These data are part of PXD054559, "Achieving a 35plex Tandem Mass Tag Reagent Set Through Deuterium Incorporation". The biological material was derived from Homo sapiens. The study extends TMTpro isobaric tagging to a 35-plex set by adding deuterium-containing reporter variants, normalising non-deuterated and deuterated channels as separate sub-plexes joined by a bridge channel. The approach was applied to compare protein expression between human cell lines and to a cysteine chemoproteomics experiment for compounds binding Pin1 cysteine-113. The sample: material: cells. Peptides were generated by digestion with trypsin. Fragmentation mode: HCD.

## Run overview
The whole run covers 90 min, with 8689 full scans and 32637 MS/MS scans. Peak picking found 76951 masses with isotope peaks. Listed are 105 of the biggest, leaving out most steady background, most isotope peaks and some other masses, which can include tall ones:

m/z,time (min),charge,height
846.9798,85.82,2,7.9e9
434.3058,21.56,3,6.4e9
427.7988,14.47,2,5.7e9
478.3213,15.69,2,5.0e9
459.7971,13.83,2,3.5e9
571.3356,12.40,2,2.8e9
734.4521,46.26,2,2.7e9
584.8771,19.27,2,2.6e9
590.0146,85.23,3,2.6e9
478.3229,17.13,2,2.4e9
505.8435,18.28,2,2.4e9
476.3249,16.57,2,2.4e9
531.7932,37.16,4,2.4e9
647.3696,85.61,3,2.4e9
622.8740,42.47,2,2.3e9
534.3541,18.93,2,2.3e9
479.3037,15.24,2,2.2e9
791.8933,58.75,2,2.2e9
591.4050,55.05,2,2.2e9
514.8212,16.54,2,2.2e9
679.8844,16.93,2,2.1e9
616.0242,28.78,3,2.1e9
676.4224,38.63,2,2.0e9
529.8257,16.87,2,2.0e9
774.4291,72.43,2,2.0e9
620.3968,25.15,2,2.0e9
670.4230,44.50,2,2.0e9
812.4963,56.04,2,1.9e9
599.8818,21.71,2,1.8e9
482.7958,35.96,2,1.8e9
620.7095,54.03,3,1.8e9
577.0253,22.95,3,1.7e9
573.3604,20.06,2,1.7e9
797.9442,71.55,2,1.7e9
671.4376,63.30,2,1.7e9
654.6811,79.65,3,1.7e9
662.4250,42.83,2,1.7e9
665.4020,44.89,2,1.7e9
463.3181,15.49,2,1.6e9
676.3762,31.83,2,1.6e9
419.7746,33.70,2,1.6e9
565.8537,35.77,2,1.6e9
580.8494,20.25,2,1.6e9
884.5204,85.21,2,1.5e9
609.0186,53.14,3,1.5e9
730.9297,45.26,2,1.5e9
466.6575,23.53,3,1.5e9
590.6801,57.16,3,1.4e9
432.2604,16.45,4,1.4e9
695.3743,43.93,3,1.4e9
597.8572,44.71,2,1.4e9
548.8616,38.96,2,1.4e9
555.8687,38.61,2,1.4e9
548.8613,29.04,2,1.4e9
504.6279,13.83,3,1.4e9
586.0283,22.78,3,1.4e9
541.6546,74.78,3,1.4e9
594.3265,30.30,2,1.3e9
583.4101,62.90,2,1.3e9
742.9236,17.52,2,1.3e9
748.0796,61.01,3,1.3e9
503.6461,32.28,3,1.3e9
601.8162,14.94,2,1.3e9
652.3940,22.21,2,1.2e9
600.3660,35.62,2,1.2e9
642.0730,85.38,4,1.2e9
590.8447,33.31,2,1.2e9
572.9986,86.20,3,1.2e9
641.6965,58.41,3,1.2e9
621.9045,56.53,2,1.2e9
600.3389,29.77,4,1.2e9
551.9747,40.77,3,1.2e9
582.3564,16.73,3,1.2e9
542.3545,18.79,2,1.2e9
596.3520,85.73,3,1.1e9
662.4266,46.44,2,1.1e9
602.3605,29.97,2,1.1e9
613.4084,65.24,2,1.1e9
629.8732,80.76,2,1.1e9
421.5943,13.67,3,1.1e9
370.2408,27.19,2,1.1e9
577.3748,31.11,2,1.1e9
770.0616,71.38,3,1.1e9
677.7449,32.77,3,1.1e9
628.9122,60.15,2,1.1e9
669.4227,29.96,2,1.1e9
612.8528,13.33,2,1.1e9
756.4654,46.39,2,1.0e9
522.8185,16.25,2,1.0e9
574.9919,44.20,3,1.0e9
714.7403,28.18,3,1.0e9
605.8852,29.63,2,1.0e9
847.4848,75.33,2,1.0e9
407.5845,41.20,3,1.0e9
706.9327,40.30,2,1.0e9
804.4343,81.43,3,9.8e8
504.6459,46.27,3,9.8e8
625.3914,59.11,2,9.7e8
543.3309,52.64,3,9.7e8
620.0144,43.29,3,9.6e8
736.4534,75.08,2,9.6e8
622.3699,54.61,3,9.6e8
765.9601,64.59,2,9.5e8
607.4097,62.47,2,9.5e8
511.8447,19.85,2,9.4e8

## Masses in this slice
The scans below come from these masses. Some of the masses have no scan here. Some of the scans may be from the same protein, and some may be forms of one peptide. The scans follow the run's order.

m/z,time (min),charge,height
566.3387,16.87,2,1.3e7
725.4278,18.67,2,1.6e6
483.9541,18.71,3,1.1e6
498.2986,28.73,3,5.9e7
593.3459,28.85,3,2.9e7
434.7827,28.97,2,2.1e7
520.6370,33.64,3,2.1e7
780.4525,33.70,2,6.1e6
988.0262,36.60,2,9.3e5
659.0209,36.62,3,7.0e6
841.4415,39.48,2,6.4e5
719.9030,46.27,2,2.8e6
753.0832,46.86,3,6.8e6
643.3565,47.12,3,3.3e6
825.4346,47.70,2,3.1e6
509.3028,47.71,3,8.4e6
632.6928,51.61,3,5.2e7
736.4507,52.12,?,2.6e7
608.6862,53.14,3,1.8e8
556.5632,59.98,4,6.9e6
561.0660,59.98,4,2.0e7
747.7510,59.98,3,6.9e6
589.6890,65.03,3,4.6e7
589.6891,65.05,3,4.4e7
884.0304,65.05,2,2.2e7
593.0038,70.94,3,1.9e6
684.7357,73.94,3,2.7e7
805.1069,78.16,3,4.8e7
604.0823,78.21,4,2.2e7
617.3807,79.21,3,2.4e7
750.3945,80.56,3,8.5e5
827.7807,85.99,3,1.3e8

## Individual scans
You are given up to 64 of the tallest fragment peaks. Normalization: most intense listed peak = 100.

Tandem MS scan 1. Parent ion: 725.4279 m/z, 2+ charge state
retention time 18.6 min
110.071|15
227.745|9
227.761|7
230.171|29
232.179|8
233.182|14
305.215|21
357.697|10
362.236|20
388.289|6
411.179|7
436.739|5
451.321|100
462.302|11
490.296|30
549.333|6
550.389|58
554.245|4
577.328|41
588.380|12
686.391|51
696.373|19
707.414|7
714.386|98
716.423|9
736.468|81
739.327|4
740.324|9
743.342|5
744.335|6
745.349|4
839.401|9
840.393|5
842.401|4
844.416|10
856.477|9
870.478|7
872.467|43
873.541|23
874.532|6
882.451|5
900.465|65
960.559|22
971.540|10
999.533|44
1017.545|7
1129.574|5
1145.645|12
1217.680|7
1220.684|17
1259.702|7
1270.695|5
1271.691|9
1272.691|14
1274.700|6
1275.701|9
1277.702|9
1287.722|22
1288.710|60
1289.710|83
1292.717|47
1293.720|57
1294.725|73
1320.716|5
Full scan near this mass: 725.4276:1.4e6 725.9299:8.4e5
Candidate: (tmtpro)-GQSHWVK(tmtpro) - almost certain, 99%
From: Nucleoporin SEH1 (SEH1L, Q96EE3)
Matched peaks:
110.071,Imm-H
305.215,intact tag
357.697,b4++
362.236,b1+
411.179,int. SHW
451.321,y1+
462.302,a2+
490.296,b2+
549.333,a3+
550.389,y2+
577.328,b3+
686.391,a4+
696.373,b4-H2O+
714.386,b4+
716.423,p-H2O++
736.468,y3+
872.467,a5+
882.451,b5-H2O+
900.465,b5+
960.559,y5+
971.540,a6+
999.533,b6+

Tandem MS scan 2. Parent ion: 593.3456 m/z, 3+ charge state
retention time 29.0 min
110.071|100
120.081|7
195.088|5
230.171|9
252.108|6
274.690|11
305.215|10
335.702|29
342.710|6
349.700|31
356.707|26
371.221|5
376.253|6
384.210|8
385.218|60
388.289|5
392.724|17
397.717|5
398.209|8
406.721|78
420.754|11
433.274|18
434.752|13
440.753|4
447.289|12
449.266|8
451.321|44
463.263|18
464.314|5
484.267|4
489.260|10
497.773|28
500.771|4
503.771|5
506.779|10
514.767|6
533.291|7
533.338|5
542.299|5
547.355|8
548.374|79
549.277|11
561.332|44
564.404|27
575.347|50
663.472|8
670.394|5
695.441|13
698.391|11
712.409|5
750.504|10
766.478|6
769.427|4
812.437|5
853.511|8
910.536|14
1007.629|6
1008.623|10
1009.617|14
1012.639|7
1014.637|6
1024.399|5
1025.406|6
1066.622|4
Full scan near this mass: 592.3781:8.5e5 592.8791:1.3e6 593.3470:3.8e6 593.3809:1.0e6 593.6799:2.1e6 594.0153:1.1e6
Candidate: (tmtpro)-AAQHGVC(cam)SVLK(tmtpro) - almost certain, 99%
From: RRP12-like protein (RRP12, Q5JTH9)
Matched peaks:
110.071,Imm-H
195.088,int. HG
305.215,intact tag
356.707,b4++
376.253,b1+
385.218,b5++
434.752,b6++
447.289,b2+
451.321,y1+
514.767,b7++
547.355,a3+
549.277,b8-H2O++
564.404,y2+
575.347,b3+
663.472,y3+
712.409,b4+
750.504,y4+
769.427,b5+
910.536,y5+
1066.622,y7+

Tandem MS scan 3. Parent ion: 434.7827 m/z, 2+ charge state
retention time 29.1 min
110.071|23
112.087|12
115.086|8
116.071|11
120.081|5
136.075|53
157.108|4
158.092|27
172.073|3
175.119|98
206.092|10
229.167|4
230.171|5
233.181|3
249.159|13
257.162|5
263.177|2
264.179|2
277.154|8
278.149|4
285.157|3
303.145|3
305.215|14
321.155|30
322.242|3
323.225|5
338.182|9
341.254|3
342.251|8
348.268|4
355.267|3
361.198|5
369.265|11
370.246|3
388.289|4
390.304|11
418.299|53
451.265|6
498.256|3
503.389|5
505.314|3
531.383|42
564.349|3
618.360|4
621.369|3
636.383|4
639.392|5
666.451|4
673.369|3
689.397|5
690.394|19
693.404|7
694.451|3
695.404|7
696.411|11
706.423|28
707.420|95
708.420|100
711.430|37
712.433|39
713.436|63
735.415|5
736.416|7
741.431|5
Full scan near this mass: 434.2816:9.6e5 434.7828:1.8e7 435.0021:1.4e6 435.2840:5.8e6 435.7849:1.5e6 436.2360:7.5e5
Candidate: no peptide assigned

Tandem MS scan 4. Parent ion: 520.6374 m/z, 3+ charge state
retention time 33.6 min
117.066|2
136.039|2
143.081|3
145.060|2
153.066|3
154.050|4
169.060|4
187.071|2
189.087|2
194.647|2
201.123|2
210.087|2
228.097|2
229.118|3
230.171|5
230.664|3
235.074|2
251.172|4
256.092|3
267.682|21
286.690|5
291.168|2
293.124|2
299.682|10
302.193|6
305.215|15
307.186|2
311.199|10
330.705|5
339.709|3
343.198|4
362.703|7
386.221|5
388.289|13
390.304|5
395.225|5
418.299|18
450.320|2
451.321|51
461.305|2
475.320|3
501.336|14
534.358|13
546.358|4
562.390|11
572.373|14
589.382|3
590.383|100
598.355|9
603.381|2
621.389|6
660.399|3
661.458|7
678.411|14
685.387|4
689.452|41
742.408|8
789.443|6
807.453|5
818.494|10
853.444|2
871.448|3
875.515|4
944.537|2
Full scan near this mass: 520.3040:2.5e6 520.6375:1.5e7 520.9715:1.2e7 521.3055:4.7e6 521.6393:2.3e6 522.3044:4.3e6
Candidate: (tmtpro)-LTAVEGSM(ox)K(tmtpro) - almost certain, 99%
From: Enhancer of mRNA-decapping protein 4 (EDC4, Q6P2E9)
Matched peaks:
117.066,int. GS-CO
145.060,int. GS
169.060,int. EG-H2O
187.071,int. EG
201.123,int. VE-CO
229.118,int. VE
235.074,int. SM(ox)
267.682,y2-CH4SO++
291.168,y2-NH3++
299.682,y2++
305.215,intact tag
311.199,y3-CH4SO++
343.198,y3++
362.703,y4-H2O++
390.304,a1+
418.299,b1+
451.321,y1+
501.336,b2-H2O+
534.358,y2-CH4SO+
562.390,a3+
572.373,b3-H2O+
590.383,b3+
598.355,y2+
621.389,y3-CH4SO+
661.458,a4+
678.411,y4-CH4SO+
685.387,y3+
689.452,b4+
742.408,y4+
807.453,y5-CH4SO+
818.494,b5+
853.444,y5-H2O+
871.448,y5+
875.515,b6+
944.537,b7-H2O+

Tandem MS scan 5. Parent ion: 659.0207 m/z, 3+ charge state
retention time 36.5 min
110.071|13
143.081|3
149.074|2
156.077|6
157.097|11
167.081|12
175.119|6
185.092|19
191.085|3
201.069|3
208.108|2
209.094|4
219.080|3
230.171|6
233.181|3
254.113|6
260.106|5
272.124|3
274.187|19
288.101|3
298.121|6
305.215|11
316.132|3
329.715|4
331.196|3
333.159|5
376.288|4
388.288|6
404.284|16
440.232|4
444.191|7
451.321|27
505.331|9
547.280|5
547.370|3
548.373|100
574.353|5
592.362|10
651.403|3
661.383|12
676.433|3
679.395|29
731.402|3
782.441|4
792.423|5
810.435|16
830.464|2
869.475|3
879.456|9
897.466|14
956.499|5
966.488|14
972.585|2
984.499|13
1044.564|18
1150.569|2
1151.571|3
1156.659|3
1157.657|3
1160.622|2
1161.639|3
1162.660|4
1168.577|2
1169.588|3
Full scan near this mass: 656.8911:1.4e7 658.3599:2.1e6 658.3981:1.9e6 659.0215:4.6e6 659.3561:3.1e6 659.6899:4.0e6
Candidate: (tmtpro)-VTSSMSSPSMQPK(tmtpro) - almost certain, 99%
From: Liprin-alpha-1 (PPFIA1, Q13136)
Matched peaks:
157.097,int. SP-CO
167.081,int. SP-H2O
185.092,int. SP
191.085,int. SM-CO
201.069,int. SM-H2O
219.080,int. SM
254.113,int. SSP-H2O
260.106,int. MQ
272.124,int. SSP
298.121,int. PSM-H2O
305.215,intact tag
316.132,int. PSM
376.288,a1+
404.284,b1+
444.191,int. PSMQ
451.321,y1+
505.331,b2+
548.373,y2+
574.353,b3-H2O+
592.362,b3+
651.403,a4+
661.383,b4-H2O+
676.433,y3+
679.395,b4+
782.441,a5+
792.423,b5-H2O+
810.435,b5+
869.475,a6+
879.456,b6-H2O+
897.466,b6+
956.499,a7+
966.488,b7-H2O+
984.499,b7+
1150.569,b9-H2O+
1151.571,b9-H2O+ M+1
1168.577,b9+
1169.588,b9+ M+1

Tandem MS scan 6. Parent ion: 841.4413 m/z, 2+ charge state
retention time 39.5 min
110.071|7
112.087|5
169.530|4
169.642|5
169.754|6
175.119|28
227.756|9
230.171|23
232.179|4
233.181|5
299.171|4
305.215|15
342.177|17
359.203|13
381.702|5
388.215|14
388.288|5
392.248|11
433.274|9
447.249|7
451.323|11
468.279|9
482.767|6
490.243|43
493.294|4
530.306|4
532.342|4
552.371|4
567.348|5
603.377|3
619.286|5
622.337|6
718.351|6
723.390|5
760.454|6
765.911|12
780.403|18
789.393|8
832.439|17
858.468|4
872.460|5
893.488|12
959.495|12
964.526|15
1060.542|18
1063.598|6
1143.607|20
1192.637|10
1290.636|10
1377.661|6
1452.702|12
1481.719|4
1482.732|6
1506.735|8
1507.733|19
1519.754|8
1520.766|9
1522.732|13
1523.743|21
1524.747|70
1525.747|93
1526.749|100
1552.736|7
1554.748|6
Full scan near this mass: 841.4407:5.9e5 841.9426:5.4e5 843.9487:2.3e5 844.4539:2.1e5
Candidate: (tmtpro)-STETGLAVEMPSR - almost certain, 99%
From: Regulating synaptic membrane exocytosis protein 4 (RIMS4, Q9H426)
Matched peaks:
112.087,Imm-R-NH3
175.119,y1+
305.215,intact tag
342.177,y3-NH3+
359.203,y3+
392.248,b1+
490.243,y4+
493.294,b2+
619.286,y5+
622.337,b3+
718.351,y6+
723.390,b4+
780.403,b5+
789.393,y7+
832.439,p-H2O++
893.488,b6+
959.495,y9+
964.526,b7+
1060.542,y10+
1063.598,b8+
1192.637,b9+
1290.636,y12+

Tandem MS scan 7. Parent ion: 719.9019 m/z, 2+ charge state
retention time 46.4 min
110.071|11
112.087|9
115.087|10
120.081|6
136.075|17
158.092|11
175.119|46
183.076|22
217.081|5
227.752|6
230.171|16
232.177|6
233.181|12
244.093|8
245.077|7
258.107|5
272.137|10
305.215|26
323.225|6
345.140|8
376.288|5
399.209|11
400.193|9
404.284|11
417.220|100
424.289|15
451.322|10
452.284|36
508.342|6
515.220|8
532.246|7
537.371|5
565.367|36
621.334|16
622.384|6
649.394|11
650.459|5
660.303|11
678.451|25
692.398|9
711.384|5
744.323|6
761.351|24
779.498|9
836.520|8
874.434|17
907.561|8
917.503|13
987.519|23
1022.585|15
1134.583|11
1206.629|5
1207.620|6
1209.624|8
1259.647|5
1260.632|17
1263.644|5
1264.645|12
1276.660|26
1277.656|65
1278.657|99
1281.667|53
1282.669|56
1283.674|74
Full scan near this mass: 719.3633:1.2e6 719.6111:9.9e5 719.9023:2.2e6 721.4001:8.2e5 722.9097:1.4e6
Candidate: (tmtpro)-FLITGADQNR - almost certain, 99%
From: Enhancer of mRNA-decapping protein 4 (EDC4, Q6P2E9)
Matched peaks:
112.087,Imm-R-NH3
120.081,Imm-F
158.092,y1-NH3+
175.119,y1+
244.093,int. GAD
272.137,y2-NH3+
305.215,intact tag
345.140,int. TGAD
399.209,y3-H2O+
400.193,y3-NH3+
417.220,y3+
424.289,a1+
452.284,b1+
515.220,y4-NH3+
532.246,y4+
537.371,a2+
565.367,b2+
650.459,a3+
660.303,y6+
678.451,b3+
711.384,p-NH3++
744.323,y7-NH3+
761.351,y7+
779.498,b4+
836.520,b5+
874.434,y8+
907.561,b6+
987.519,y9+
1022.585,b7+

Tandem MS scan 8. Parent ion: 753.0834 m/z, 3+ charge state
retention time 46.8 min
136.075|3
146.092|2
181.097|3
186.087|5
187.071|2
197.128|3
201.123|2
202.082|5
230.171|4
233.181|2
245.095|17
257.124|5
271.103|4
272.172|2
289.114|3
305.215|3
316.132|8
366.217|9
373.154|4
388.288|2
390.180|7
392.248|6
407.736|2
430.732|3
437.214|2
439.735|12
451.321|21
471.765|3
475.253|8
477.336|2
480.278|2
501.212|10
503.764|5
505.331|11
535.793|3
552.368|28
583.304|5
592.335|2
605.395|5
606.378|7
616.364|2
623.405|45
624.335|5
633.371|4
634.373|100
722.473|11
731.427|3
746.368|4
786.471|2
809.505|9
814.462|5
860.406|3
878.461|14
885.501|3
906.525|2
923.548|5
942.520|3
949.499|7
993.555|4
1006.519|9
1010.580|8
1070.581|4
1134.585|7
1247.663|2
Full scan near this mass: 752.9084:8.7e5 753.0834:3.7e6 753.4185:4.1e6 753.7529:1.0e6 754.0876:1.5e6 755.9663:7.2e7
Candidate: (tmtpro)-SLEPM(ox)AGQLSNSVATK(tmtpro) - almost certain, 99%
From: Enhancer of mRNA-decapping protein 4 (EDC4, Q6P2E9)
Matched peaks:
186.087,int. GQ
201.123,int. LS
202.082,int. SN
245.095,int. PM(ox)
257.124,int. AGQ
271.103,int. SNS-H2O
289.114,int. SNS
305.215,intact tag
316.132,int. PM(ox)A
373.154,int. PM(ox)AG
392.248,b1+
451.321,y1+
477.336,a2+
501.212,int. PM(ox)AGQ
505.331,b2+
552.368,y2+
605.395,y3-H2O+
606.378,a3+
616.364,b3-H2O+
623.405,y3+
634.373,b3+
722.473,y4+
731.427,b4+
809.505,y5+
814.462,b5-CH4SO+
878.461,b5+
885.501,b6-CH4SO+
906.525,y6-NH3+
923.548,y6+
942.520,b7-CH4SO+
949.499,b6+
993.555,y7-NH3+
1006.519,b7+
1010.580,y7+
1070.581,b8-CH4SO+
1134.585,b8+
1247.663,b9+

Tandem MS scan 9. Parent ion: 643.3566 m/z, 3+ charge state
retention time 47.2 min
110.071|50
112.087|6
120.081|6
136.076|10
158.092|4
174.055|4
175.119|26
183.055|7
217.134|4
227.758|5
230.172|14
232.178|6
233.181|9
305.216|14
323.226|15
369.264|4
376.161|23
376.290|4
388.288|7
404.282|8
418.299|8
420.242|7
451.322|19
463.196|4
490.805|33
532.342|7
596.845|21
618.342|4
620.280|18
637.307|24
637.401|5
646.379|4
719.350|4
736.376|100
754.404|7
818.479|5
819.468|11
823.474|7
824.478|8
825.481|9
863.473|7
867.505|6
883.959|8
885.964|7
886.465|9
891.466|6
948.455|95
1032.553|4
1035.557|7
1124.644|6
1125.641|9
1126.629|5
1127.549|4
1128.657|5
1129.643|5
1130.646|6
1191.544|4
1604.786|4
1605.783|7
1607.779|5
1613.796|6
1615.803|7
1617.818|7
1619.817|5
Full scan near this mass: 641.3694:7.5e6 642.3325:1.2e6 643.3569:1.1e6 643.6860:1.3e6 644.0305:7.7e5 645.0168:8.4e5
Candidate: (tmtpro)-K(tmtpro)QDPDVPFW(diox)R - highly likely, 90%
From: Enhancer of mRNA-decapping protein 4 (EDC4, Q6P2E9)
Matched peaks:
112.087,Imm-R-NH3
120.081,Imm-F
158.092,y1-NH3+
175.119,y1+
305.216,intact tag
369.264,b1++
376.161,y2-NH3+
463.196,int. PFW(diox)
490.805,b3++
596.845,b5++
620.280,y4-NH3+
637.307,y4+
646.379,b6++
719.350,y5-NH3+
736.376,y5+
948.455,y7+
1191.544,y9+

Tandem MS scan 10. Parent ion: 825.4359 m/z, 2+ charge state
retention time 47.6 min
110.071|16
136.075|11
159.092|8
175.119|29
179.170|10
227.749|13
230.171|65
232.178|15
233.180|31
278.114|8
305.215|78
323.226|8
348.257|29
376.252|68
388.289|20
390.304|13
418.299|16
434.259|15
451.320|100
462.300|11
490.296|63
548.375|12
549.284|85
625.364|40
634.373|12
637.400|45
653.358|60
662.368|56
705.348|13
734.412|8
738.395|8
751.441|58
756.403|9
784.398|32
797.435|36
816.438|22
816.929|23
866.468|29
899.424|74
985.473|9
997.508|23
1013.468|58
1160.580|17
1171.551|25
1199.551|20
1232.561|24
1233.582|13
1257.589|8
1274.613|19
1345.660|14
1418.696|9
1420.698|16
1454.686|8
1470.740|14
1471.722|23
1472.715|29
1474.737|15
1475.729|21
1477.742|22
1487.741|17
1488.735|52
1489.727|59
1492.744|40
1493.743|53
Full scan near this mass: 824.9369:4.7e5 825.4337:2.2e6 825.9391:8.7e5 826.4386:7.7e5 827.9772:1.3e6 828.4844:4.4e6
Candidate: (tmtpro)-ANYMDNWK(tmtpro) - almost certain, 99%
From: Nucleoporin SEH1 (SEH1L, Q96EE3)
Matched peaks:
136.075,Imm-Y
159.092,Imm-W
278.114,int. NY
305.215,intact tag
348.257,a1+
376.252,b1+
451.320,y1+
462.300,a2+
490.296,b2+
625.364,a3+
637.400,y2+
653.358,b3+
734.412,y3-NH3+
751.441,y3+
756.403,a4+
784.398,b4+
866.468,y4+
899.424,b5+
985.473,a6+
997.508,y5+
1013.468,b6+
1160.580,y6+
1171.551,a7+
1199.551,b7+
1257.589,y7-NH3+
1274.613,y7+

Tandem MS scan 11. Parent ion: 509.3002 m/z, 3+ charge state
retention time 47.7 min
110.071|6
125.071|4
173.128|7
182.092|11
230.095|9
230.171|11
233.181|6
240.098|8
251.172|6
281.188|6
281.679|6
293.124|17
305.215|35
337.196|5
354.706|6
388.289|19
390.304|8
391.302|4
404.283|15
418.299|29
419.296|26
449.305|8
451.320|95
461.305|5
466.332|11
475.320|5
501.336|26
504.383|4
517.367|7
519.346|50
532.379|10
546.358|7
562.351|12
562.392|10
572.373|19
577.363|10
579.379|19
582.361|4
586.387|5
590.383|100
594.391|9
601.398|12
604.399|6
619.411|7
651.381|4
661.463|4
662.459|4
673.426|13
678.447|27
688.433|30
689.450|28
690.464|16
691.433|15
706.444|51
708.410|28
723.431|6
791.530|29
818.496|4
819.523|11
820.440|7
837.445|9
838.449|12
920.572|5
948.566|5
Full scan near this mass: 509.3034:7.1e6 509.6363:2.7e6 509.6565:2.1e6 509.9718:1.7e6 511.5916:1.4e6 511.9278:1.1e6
Against scan 4, the neutral mass is about 34.01 Da lighter. Recurring here: scan 4's b1+, b3+, b4+, b5+ and y1+. Moved by the same mass: that scan's y3+ to 651.381, y4+ to 708.410, y5+ to 837.445.
Candidate: (tmtpro)-LTAVEGS(-h2o)MK(tmtpro) - highly likely, 90%
From: Enhancer of mRNA-decapping protein 4 (EDC4, Q6P2E9)
Matched peaks:
305.215,intact tag
354.706,y4++
390.304,a1+
418.299,b1+
451.320,y1+
501.336,b2-H2O+
519.346,b2+
562.392,a3+
572.373,b3-H2O+
582.361,y2+
590.383,b3+
651.381,y3+
689.450,b4+
708.410,y4+
818.496,b5+
837.445,y5+

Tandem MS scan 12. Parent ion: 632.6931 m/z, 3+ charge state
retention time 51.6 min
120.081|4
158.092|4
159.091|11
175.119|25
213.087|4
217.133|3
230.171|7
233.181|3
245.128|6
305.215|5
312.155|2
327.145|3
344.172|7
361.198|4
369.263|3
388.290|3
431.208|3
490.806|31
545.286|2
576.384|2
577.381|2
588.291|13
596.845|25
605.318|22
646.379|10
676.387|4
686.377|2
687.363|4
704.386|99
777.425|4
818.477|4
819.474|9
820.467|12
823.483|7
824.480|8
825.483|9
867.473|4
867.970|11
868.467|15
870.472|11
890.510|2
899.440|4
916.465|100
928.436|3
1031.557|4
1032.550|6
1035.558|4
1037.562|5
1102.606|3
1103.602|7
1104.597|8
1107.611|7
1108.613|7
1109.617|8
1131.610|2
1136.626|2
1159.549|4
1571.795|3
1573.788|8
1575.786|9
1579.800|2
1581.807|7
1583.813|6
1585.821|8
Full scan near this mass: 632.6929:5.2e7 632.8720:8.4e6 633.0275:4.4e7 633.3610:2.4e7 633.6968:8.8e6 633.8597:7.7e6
Relative to scan 9, the neutral mass is about 31.99 Da lighter. The peaks in common include that scan's b1++, b3++, b5++, b6++ and y1+. Shifted by that mass: that scan's y4+ to 605.318, y5+ to 704.386, y7+ to 916.465, y9+ to 1159.549.
Candidate: (tmtpro)-K(tmtpro)QDPDVPFWR - almost certain, 99%
From: Enhancer of mRNA-decapping protein 4 (EDC4, Q6P2E9)
Matched peaks:
120.081,Imm-F
158.092,y1-NH3+
159.091,Imm-W
175.119,y1+
213.087,int. DP
217.133,int. PF-CO
245.128,int. PF
305.215,intact tag
312.155,int. PDV
344.172,y2-NH3+
361.198,y2+
369.263,b1++
431.208,int. PFW
490.806,b3++
588.291,y4-NH3+
596.845,b5++
605.318,y4+
646.379,b6++
687.363,y5-NH3+
704.386,y5+
899.440,y7-NH3+
916.465,y7+
1159.549,y9+

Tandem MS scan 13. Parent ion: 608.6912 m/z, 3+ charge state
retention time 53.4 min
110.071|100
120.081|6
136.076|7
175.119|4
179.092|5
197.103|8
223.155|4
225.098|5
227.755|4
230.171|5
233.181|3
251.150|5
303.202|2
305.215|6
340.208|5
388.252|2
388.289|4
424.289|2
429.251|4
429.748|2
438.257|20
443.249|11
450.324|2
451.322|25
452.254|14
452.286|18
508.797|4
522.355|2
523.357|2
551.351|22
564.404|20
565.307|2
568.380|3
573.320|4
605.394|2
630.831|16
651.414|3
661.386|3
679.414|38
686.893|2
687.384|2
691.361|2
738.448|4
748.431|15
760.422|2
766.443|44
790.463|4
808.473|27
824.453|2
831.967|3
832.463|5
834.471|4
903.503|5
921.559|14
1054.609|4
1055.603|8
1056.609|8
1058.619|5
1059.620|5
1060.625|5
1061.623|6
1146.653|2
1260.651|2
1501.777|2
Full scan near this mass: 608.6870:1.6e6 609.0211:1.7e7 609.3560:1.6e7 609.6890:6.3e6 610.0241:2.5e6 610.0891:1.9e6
Candidate: (tmtpro)-FVQSHLEDLK(tmtpro) - almost certain, 99%
From: RRP12-like protein (RRP12, Q5JTH9)
Matched peaks:
110.071,Imm-H
120.081,Imm-F
197.103,int. SH-CO
223.155,int. HL-CO
225.098,int. SH
251.150,int. HL
305.215,intact tag
424.289,a1+
443.249,b5-H2O++
451.322,y1+
452.254,b5++
452.286,b1+
508.797,b6++
523.357,a2+
551.351,b2+
564.404,y2+
573.320,b7++
630.831,b8++
651.414,a3+
679.414,b3+
686.893,y9++
738.448,a4+
748.431,b4-H2O+
766.443,b4+
790.463,y4-H2O+
808.473,y4+
903.503,b5+
921.559,y5+
1058.619,y6+
1059.620,y6+ M+1
1060.625,y6+ M+2
1061.623,y6+ M+3
1260.651,b8+

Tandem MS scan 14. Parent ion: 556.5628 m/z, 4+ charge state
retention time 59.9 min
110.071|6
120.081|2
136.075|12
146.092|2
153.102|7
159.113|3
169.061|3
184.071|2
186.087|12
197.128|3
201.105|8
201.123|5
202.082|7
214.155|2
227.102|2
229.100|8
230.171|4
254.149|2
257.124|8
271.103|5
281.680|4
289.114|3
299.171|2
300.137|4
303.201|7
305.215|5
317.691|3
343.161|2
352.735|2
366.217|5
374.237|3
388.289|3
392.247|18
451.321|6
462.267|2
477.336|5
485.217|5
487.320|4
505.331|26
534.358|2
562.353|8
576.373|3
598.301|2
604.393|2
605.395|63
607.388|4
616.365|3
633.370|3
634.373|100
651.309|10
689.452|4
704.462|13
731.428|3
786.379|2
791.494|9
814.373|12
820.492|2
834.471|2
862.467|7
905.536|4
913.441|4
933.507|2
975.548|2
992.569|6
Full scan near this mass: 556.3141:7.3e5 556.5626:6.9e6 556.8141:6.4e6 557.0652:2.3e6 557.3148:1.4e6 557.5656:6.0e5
Against scan 8, the neutral mass is about 34.01 Da lighter. Shared peaks include that scan's b1+, b2+, b3+, b4+ and y1+.
Candidate: (tmtpro)-SLEPMAGQLSNSVAT(-h2o)K(tmtpro) - highly likely, 90%
From: Enhancer of mRNA-decapping protein 4 (EDC4, Q6P2E9)
Matched peaks:
184.071,int. SN-H2O
186.087,int. GQ
201.105,int. PM-CO
201.123,int. LS
202.082,int. SN
227.102,int. EP
229.100,int. PM
254.149,int. VAT(-h2o)
257.124,int. AGQ
271.103,int. SNS-H2O
289.114,int. SNS
299.171,int. GQL
300.137,int. PMA
303.201,y3++
305.215,intact tag
352.735,y4++
392.247,b1+
451.321,y1+
477.336,a2+
485.217,int. PMAGQ
487.320,b2-H2O+
505.331,b2+
534.358,y2+
598.301,int. PMAGQL
605.395,y3+
616.365,b3-H2O+
634.373,b3+
704.462,y4+
731.428,b4+
791.494,y5+
834.471,a5+
862.467,b5+
905.536,y6+
933.507,b6+
975.548,y7-NH3+
992.569,y7+

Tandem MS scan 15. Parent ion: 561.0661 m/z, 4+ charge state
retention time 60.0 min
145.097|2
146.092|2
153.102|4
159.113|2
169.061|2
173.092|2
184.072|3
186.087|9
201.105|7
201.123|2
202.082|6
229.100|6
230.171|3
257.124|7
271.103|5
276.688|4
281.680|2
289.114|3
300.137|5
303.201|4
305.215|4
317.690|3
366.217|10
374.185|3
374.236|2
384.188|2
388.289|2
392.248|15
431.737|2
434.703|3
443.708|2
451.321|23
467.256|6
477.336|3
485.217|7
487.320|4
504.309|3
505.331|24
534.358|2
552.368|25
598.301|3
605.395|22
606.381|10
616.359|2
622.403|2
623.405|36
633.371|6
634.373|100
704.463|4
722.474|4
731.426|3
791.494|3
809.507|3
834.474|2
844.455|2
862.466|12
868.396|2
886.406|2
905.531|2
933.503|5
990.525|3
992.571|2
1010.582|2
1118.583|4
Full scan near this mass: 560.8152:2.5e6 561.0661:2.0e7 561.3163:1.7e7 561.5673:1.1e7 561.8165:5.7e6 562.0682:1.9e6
Compared with scan 8, the neutral mass is about 15.99 Da lighter. Shared peaks include that scan's b3+, b4+, y1+, y2+, y3+, y4+, y5+ and y7+. Moved by the same mass: that scan's b5+ to 862.466, b6+ to 933.503, b7+ to 990.525, b8+ to 1118.583.
Candidate: (tmtpro)-SLEPMAGQLSNSVATK(tmtpro) - almost certain, 99%
From: Enhancer of mRNA-decapping protein 4 (EDC4, Q6P2E9)
Matched peaks:
145.097,int. AT-CO
173.092,int. AT
184.072,int. SN-H2O
186.087,int. GQ
201.105,int. PM-CO
201.123,int. LS
202.082,int. SN
229.100,int. PM
257.124,int. AGQ
271.103,int. SNS-H2O
276.688,y2++
289.114,int. SNS
300.137,int. PMA
303.201,y3-H2O++
305.215,intact tag
392.248,b1+
451.321,y1+
477.336,a2+
485.217,int. PMAGQ
487.320,b2-H2O+
505.331,b2+
534.358,y2-H2O+
552.368,y2+
598.301,int. PMAGQL
605.395,y3-H2O+
606.381,a3+
616.359,b3-H2O+
623.405,y3+
634.373,b3+
704.463,y4-H2O+
722.474,y4+
731.426,b4+
791.494,y5-H2O+
809.507,y5+
834.474,a5+
844.455,b5-H2O+
862.466,b5+
905.531,y6-H2O+
933.503,b6+
990.525,b7+
992.571,y7-H2O+
1010.582,y7+
1118.583,b8+

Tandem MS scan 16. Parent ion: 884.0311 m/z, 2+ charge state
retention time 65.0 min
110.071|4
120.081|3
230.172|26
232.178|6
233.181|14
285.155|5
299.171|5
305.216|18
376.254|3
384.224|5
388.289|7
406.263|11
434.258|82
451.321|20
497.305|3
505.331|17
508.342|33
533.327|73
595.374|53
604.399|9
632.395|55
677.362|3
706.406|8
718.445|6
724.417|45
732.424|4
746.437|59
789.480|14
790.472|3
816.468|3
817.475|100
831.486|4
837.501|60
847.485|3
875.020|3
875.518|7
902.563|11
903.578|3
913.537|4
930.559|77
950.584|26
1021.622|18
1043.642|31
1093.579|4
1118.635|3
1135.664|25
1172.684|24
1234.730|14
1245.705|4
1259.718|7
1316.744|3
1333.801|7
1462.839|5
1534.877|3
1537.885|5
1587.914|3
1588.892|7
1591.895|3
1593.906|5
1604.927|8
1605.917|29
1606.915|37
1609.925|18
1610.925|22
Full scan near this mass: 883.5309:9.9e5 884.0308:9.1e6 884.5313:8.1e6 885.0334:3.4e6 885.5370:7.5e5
Candidate: (tmtpro)-EVVNAIIESGK(tmtpro) - almost certain, 99%
From: LanC-like protein 2 (LANCL2, Q9NS86)
Matched peaks:
285.155,int. VNA
299.171,int. NAI
305.216,intact tag
384.224,int. VVNA
406.263,a1+
434.258,b1+
451.321,y1+
505.331,a2+
508.342,y2+
533.327,b2+
595.374,y3+
604.399,a3+
632.395,b3+
706.406,y4-H2O+
718.445,a4+
724.417,y4+
746.437,b4+
789.480,a5+
817.475,b5+
837.501,y5+
875.020,p-H2O++
875.518,p-NH3++
902.563,a6+
913.537,b6-NH3+
930.559,b6+
950.584,y6+
1021.622,y7+
1043.642,b7+
1118.635,y8-NH3+
1135.664,y8+
1172.684,b8+
1234.730,y9+
1259.718,b9+
1316.744,b10+
1333.801,y10+

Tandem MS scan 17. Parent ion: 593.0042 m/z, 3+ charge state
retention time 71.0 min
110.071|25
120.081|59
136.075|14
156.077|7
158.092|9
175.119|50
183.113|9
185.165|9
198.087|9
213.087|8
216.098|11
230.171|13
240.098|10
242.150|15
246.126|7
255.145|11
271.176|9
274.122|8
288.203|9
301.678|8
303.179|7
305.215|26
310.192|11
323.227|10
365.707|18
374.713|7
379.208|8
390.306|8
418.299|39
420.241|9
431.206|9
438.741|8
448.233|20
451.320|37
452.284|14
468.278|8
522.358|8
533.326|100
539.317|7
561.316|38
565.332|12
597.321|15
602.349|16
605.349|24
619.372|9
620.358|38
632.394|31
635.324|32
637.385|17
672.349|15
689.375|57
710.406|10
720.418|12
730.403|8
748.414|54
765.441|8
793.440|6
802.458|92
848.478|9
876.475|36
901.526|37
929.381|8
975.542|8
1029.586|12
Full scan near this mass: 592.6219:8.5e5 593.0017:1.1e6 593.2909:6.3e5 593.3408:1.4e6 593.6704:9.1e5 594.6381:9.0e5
Candidate: (tmtpro)-LDSQQVLQLC(cam)LR - almost certain, 99%
From: BLOC-1-related complex subunit 5 (BORCS5, Q969J3)
Matched peaks:
158.092,y1-NH3+
175.119,y1+
198.087,int. SQ-H2O
216.098,int. SQ
242.150,int. LQ
246.126,int. LC(cam)-CO
271.176,y2-NH3+
274.122,int. LC(cam)
288.203,y2+
305.215,intact tag
390.306,a1+
418.299,b1+
431.206,y3-NH3+
448.233,y3+
533.326,b2+
561.316,y4+
602.349,b3-H2O+
620.358,b3+
672.349,y5-NH3+
689.375,y5+
720.418,a4+
730.403,b4-H2O+
748.414,b4+
802.458,y6+
848.478,a5+
876.475,b5+
901.526,y7+
975.542,b6+
1029.586,y8+

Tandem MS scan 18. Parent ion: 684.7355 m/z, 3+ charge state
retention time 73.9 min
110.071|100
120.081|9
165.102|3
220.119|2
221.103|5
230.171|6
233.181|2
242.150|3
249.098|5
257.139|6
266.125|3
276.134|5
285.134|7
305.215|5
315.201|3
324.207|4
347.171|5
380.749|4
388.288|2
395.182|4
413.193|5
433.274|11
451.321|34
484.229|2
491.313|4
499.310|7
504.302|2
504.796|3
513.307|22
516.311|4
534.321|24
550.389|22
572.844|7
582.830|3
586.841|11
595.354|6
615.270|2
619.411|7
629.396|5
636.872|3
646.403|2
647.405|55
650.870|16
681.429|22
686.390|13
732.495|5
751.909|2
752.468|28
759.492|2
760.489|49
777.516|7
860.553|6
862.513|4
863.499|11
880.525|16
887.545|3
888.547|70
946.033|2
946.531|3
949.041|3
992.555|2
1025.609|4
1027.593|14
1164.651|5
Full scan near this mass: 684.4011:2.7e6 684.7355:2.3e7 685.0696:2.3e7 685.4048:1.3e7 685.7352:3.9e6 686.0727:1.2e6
Candidate: (tmtpro)-QTLIQHFQAMVK(tmtpro) - almost certain, 99%
From: Amyloid beta precursor like protein 2 (APLP2, Q06481)
Matched peaks:
110.071,Imm-H
120.081,Imm-F
242.150,int. IQ
257.139,int. HF-CO
266.125,int. QH
276.134,int. FQ
285.134,int. HF
305.215,intact tag
347.171,int. FQA
413.193,int. QHF
433.274,b1+
451.321,y1+
484.229,int. HFQA
504.302,b6-H2O++
504.796,b6-NH3++
513.307,b6++
516.311,b2-H2O+
534.321,b2+
550.389,y2+
582.830,y7++
586.841,b7++
619.411,a3+
629.396,b3-H2O+
647.405,b3+
650.870,b8++
681.429,y3+
686.390,b9++
732.495,a4+
751.909,b10++
752.468,y4+
760.489,b4+
860.553,a5+
863.499,y5-NH3+
880.525,y5+
888.547,b5+
1025.609,b6+
1027.593,y6+
1164.651,y7+

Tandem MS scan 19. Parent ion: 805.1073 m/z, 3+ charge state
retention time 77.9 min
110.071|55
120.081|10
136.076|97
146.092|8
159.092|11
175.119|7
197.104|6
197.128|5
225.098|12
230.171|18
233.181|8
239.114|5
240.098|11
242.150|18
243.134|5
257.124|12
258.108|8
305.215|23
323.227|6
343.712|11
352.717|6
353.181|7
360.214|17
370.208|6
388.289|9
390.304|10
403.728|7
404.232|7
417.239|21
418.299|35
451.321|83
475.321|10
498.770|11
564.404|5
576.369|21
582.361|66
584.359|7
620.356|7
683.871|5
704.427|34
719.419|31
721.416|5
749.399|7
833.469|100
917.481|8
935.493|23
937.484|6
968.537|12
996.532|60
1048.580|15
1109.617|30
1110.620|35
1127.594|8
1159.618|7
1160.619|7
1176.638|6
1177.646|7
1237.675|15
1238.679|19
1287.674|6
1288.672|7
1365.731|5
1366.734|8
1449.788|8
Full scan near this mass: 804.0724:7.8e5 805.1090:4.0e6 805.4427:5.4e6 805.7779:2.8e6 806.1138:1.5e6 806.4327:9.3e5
Candidate: (tmtpro)-LGTQEYLQQLESHMK(tmtpro) - almost certain, 99%
From: Enhancer of mRNA-decapping protein 4 (EDC4, Q6P2E9)
Matched peaks:
110.071,Imm-H
136.076,Imm-Y
197.104,int. SH-CO
225.098,int. SH
240.098,int. QE-H2O
242.150,int. LQ
243.134,int. LE
257.124,int. QQ
258.108,int. QE
305.215,intact tag
360.214,y3++
370.208,int. LQQ
390.304,a1+
403.728,y4++
404.232,y4++ M+1
418.299,b1+
451.321,y1+
475.321,b2+
576.369,b3+
582.361,y2+
704.427,b4+
719.419,y3+
833.469,b5+
917.481,y5-H2O+
935.493,y5+
968.537,a6+
996.532,b6+
1048.580,y6+
1109.617,b7+
1110.620,b7+ M+1
1159.618,y7-NH3+
1160.619,y7-NH3+ M+1
1176.638,y7+
1177.646,y7+ M+1
1237.675,b8+
1238.679,b8+ M+1
1287.674,y8-NH3+
1288.672,y8-NH3+ M+1
1365.731,b9+
1366.734,b9+ M+1

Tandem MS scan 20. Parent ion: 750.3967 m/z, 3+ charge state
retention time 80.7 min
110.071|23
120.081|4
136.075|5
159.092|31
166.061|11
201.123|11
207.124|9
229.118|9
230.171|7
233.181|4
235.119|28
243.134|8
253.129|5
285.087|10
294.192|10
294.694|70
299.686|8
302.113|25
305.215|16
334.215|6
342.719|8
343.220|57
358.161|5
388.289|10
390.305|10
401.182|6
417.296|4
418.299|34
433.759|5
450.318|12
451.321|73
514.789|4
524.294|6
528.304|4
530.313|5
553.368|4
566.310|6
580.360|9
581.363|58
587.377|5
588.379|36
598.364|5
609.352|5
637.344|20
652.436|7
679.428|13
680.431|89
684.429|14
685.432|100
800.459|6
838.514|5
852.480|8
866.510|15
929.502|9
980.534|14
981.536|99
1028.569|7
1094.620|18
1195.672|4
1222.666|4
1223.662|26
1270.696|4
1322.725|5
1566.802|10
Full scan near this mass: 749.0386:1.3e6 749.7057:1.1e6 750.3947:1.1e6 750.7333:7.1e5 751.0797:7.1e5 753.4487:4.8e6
Candidate: unknown

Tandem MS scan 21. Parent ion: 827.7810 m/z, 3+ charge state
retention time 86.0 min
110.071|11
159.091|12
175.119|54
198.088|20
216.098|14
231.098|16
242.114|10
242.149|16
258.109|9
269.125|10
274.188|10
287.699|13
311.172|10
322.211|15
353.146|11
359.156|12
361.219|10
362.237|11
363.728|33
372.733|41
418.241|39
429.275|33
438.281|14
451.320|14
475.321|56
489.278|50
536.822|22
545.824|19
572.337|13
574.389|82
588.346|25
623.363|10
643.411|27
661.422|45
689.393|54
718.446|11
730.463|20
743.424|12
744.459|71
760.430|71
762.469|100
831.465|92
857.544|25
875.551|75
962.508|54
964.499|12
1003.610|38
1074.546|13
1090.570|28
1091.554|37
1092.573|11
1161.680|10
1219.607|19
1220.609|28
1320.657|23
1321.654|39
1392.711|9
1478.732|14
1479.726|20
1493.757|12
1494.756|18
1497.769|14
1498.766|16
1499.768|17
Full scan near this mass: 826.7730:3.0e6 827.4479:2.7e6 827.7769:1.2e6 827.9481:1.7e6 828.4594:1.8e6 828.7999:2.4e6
Candidate: (tmtpro)-GLVSTLQSATEQMAATVAGSVR - almost certain, 99%
From: Enhancer of mRNA-decapping protein 4 (EDC4, Q6P2E9)
Matched peaks:
175.119,y1+
198.088,int. QS-H2O
216.098,int. QS
231.098,int. TE
242.149,int. LQ
258.109,int. EQ
274.188,y2+
359.156,int. TEQ
361.219,y3+
362.237,b1+
418.241,y4+
475.321,b2+
489.278,y5+
574.389,b3+
588.346,y6+
643.411,b4-H2O+
661.422,b4+
689.393,y7+
744.459,b5-H2O+
760.430,y8+
762.469,b5+
831.465,y9+
857.544,b6-H2O+
875.551,b6+
962.508,y10+
1003.610,b7+
1090.570,y11+
1161.680,b9+
1219.607,y12+
1220.609,y12+ M+1
1320.657,y13+
1478.732,y15+
1479.726,y15+ M+1

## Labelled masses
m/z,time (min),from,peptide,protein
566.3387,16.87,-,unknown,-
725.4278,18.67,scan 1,(tmtpro)-GQSHWVK(tmtpro),SEH1L
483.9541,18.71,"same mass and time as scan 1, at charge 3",(tmtpro)-GQSHWVK(tmtpro),SEH1L
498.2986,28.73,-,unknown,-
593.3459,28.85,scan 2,(tmtpro)-AAQHGVC(cam)SVLK(tmtpro),RRP12
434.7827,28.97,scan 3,unknown,-
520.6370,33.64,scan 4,(tmtpro)-LTAVEGSM(ox)K(tmtpro),EDC4
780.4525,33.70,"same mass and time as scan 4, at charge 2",(tmtpro)-LTAVEGSM(ox)K(tmtpro),EDC4
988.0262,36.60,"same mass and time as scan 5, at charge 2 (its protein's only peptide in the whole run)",(tmtpro)-VTSSMSSPSMQPK(tmtpro),PPFIA1 (rests on one peptide)
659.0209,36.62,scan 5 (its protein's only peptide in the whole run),(tmtpro)-VTSSMSSPSMQPK(tmtpro),PPFIA1 (rests on one peptide)
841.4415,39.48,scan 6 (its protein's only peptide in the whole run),(tmtpro)-STETGLAVEMPSR,RIMS4 (rests on one peptide)
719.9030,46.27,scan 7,(tmtpro)-FLITGADQNR,EDC4
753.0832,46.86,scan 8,(tmtpro)-SLEPM(ox)AGQLSNSVATK(tmtpro),EDC4
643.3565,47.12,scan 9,(tmtpro)-K(tmtpro)QDPDVPFW(diox)R,EDC4
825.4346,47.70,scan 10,(tmtpro)-ANYMDNWK(tmtpro),SEH1L
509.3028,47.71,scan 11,(tmtpro)-LTAVEGS(-h2o)MK(tmtpro),EDC4
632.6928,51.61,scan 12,(tmtpro)-K(tmtpro)QDPDVPFWR,EDC4
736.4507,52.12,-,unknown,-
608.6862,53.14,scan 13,(tmtpro)-FVQSHLEDLK(tmtpro),RRP12
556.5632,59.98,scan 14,(tmtpro)-SLEPMAGQLSNSVAT(-h2o)K(tmtpro),EDC4
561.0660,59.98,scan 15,(tmtpro)-SLEPMAGQLSNSVATK(tmtpro),EDC4
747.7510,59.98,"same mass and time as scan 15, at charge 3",(tmtpro)-SLEPMAGQLSNSVATK(tmtpro),EDC4
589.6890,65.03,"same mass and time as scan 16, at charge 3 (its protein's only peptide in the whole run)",(tmtpro)-EVVNAIIESGK(tmtpro),LANCL2 (rests on one peptide)
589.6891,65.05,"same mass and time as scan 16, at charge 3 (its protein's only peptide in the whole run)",(tmtpro)-EVVNAIIESGK(tmtpro),LANCL2 (rests on one peptide)
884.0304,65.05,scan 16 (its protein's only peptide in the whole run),(tmtpro)-EVVNAIIESGK(tmtpro),LANCL2 (rests on one peptide)
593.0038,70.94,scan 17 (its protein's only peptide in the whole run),(tmtpro)-LDSQQVLQLC(cam)LR,BORCS5 (rests on one peptide)
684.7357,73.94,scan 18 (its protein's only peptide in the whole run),(tmtpro)-QTLIQHFQAMVK(tmtpro),APLP2 (rests on one peptide)
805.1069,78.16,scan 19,(tmtpro)-LGTQEYLQQLESHMK(tmtpro),EDC4
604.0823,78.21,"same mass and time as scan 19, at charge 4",(tmtpro)-LGTQEYLQQLESHMK(tmtpro),EDC4
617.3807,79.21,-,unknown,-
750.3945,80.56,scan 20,unknown,-
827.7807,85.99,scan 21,(tmtpro)-GLVSTLQSATEQMAATVAGSVR,EDC4

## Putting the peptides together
- Scans 1 and 10: 2 peptides of Nucleoporin SEH1 (SEH1L, Q96EE3). These scans cover residues 99-105 and 307-314 of its 360 residues.
- Scans 2 and 13: 2 peptides of RRP12-like protein (RRP12, Q5JTH9). These scans cover residues 255-265 and 809-818 of its 1297 residues.
- Scans 4, 7, 8, 9, 11, 12, 14, 15, 19 and 21: 6 peptides of Enhancer of mRNA-decapping protein 4 (EDC4, Q6P2E9). These scans cover residues 359-378, 1058-1082, 1143-1157 and 1176-1197 of its 1401 residues.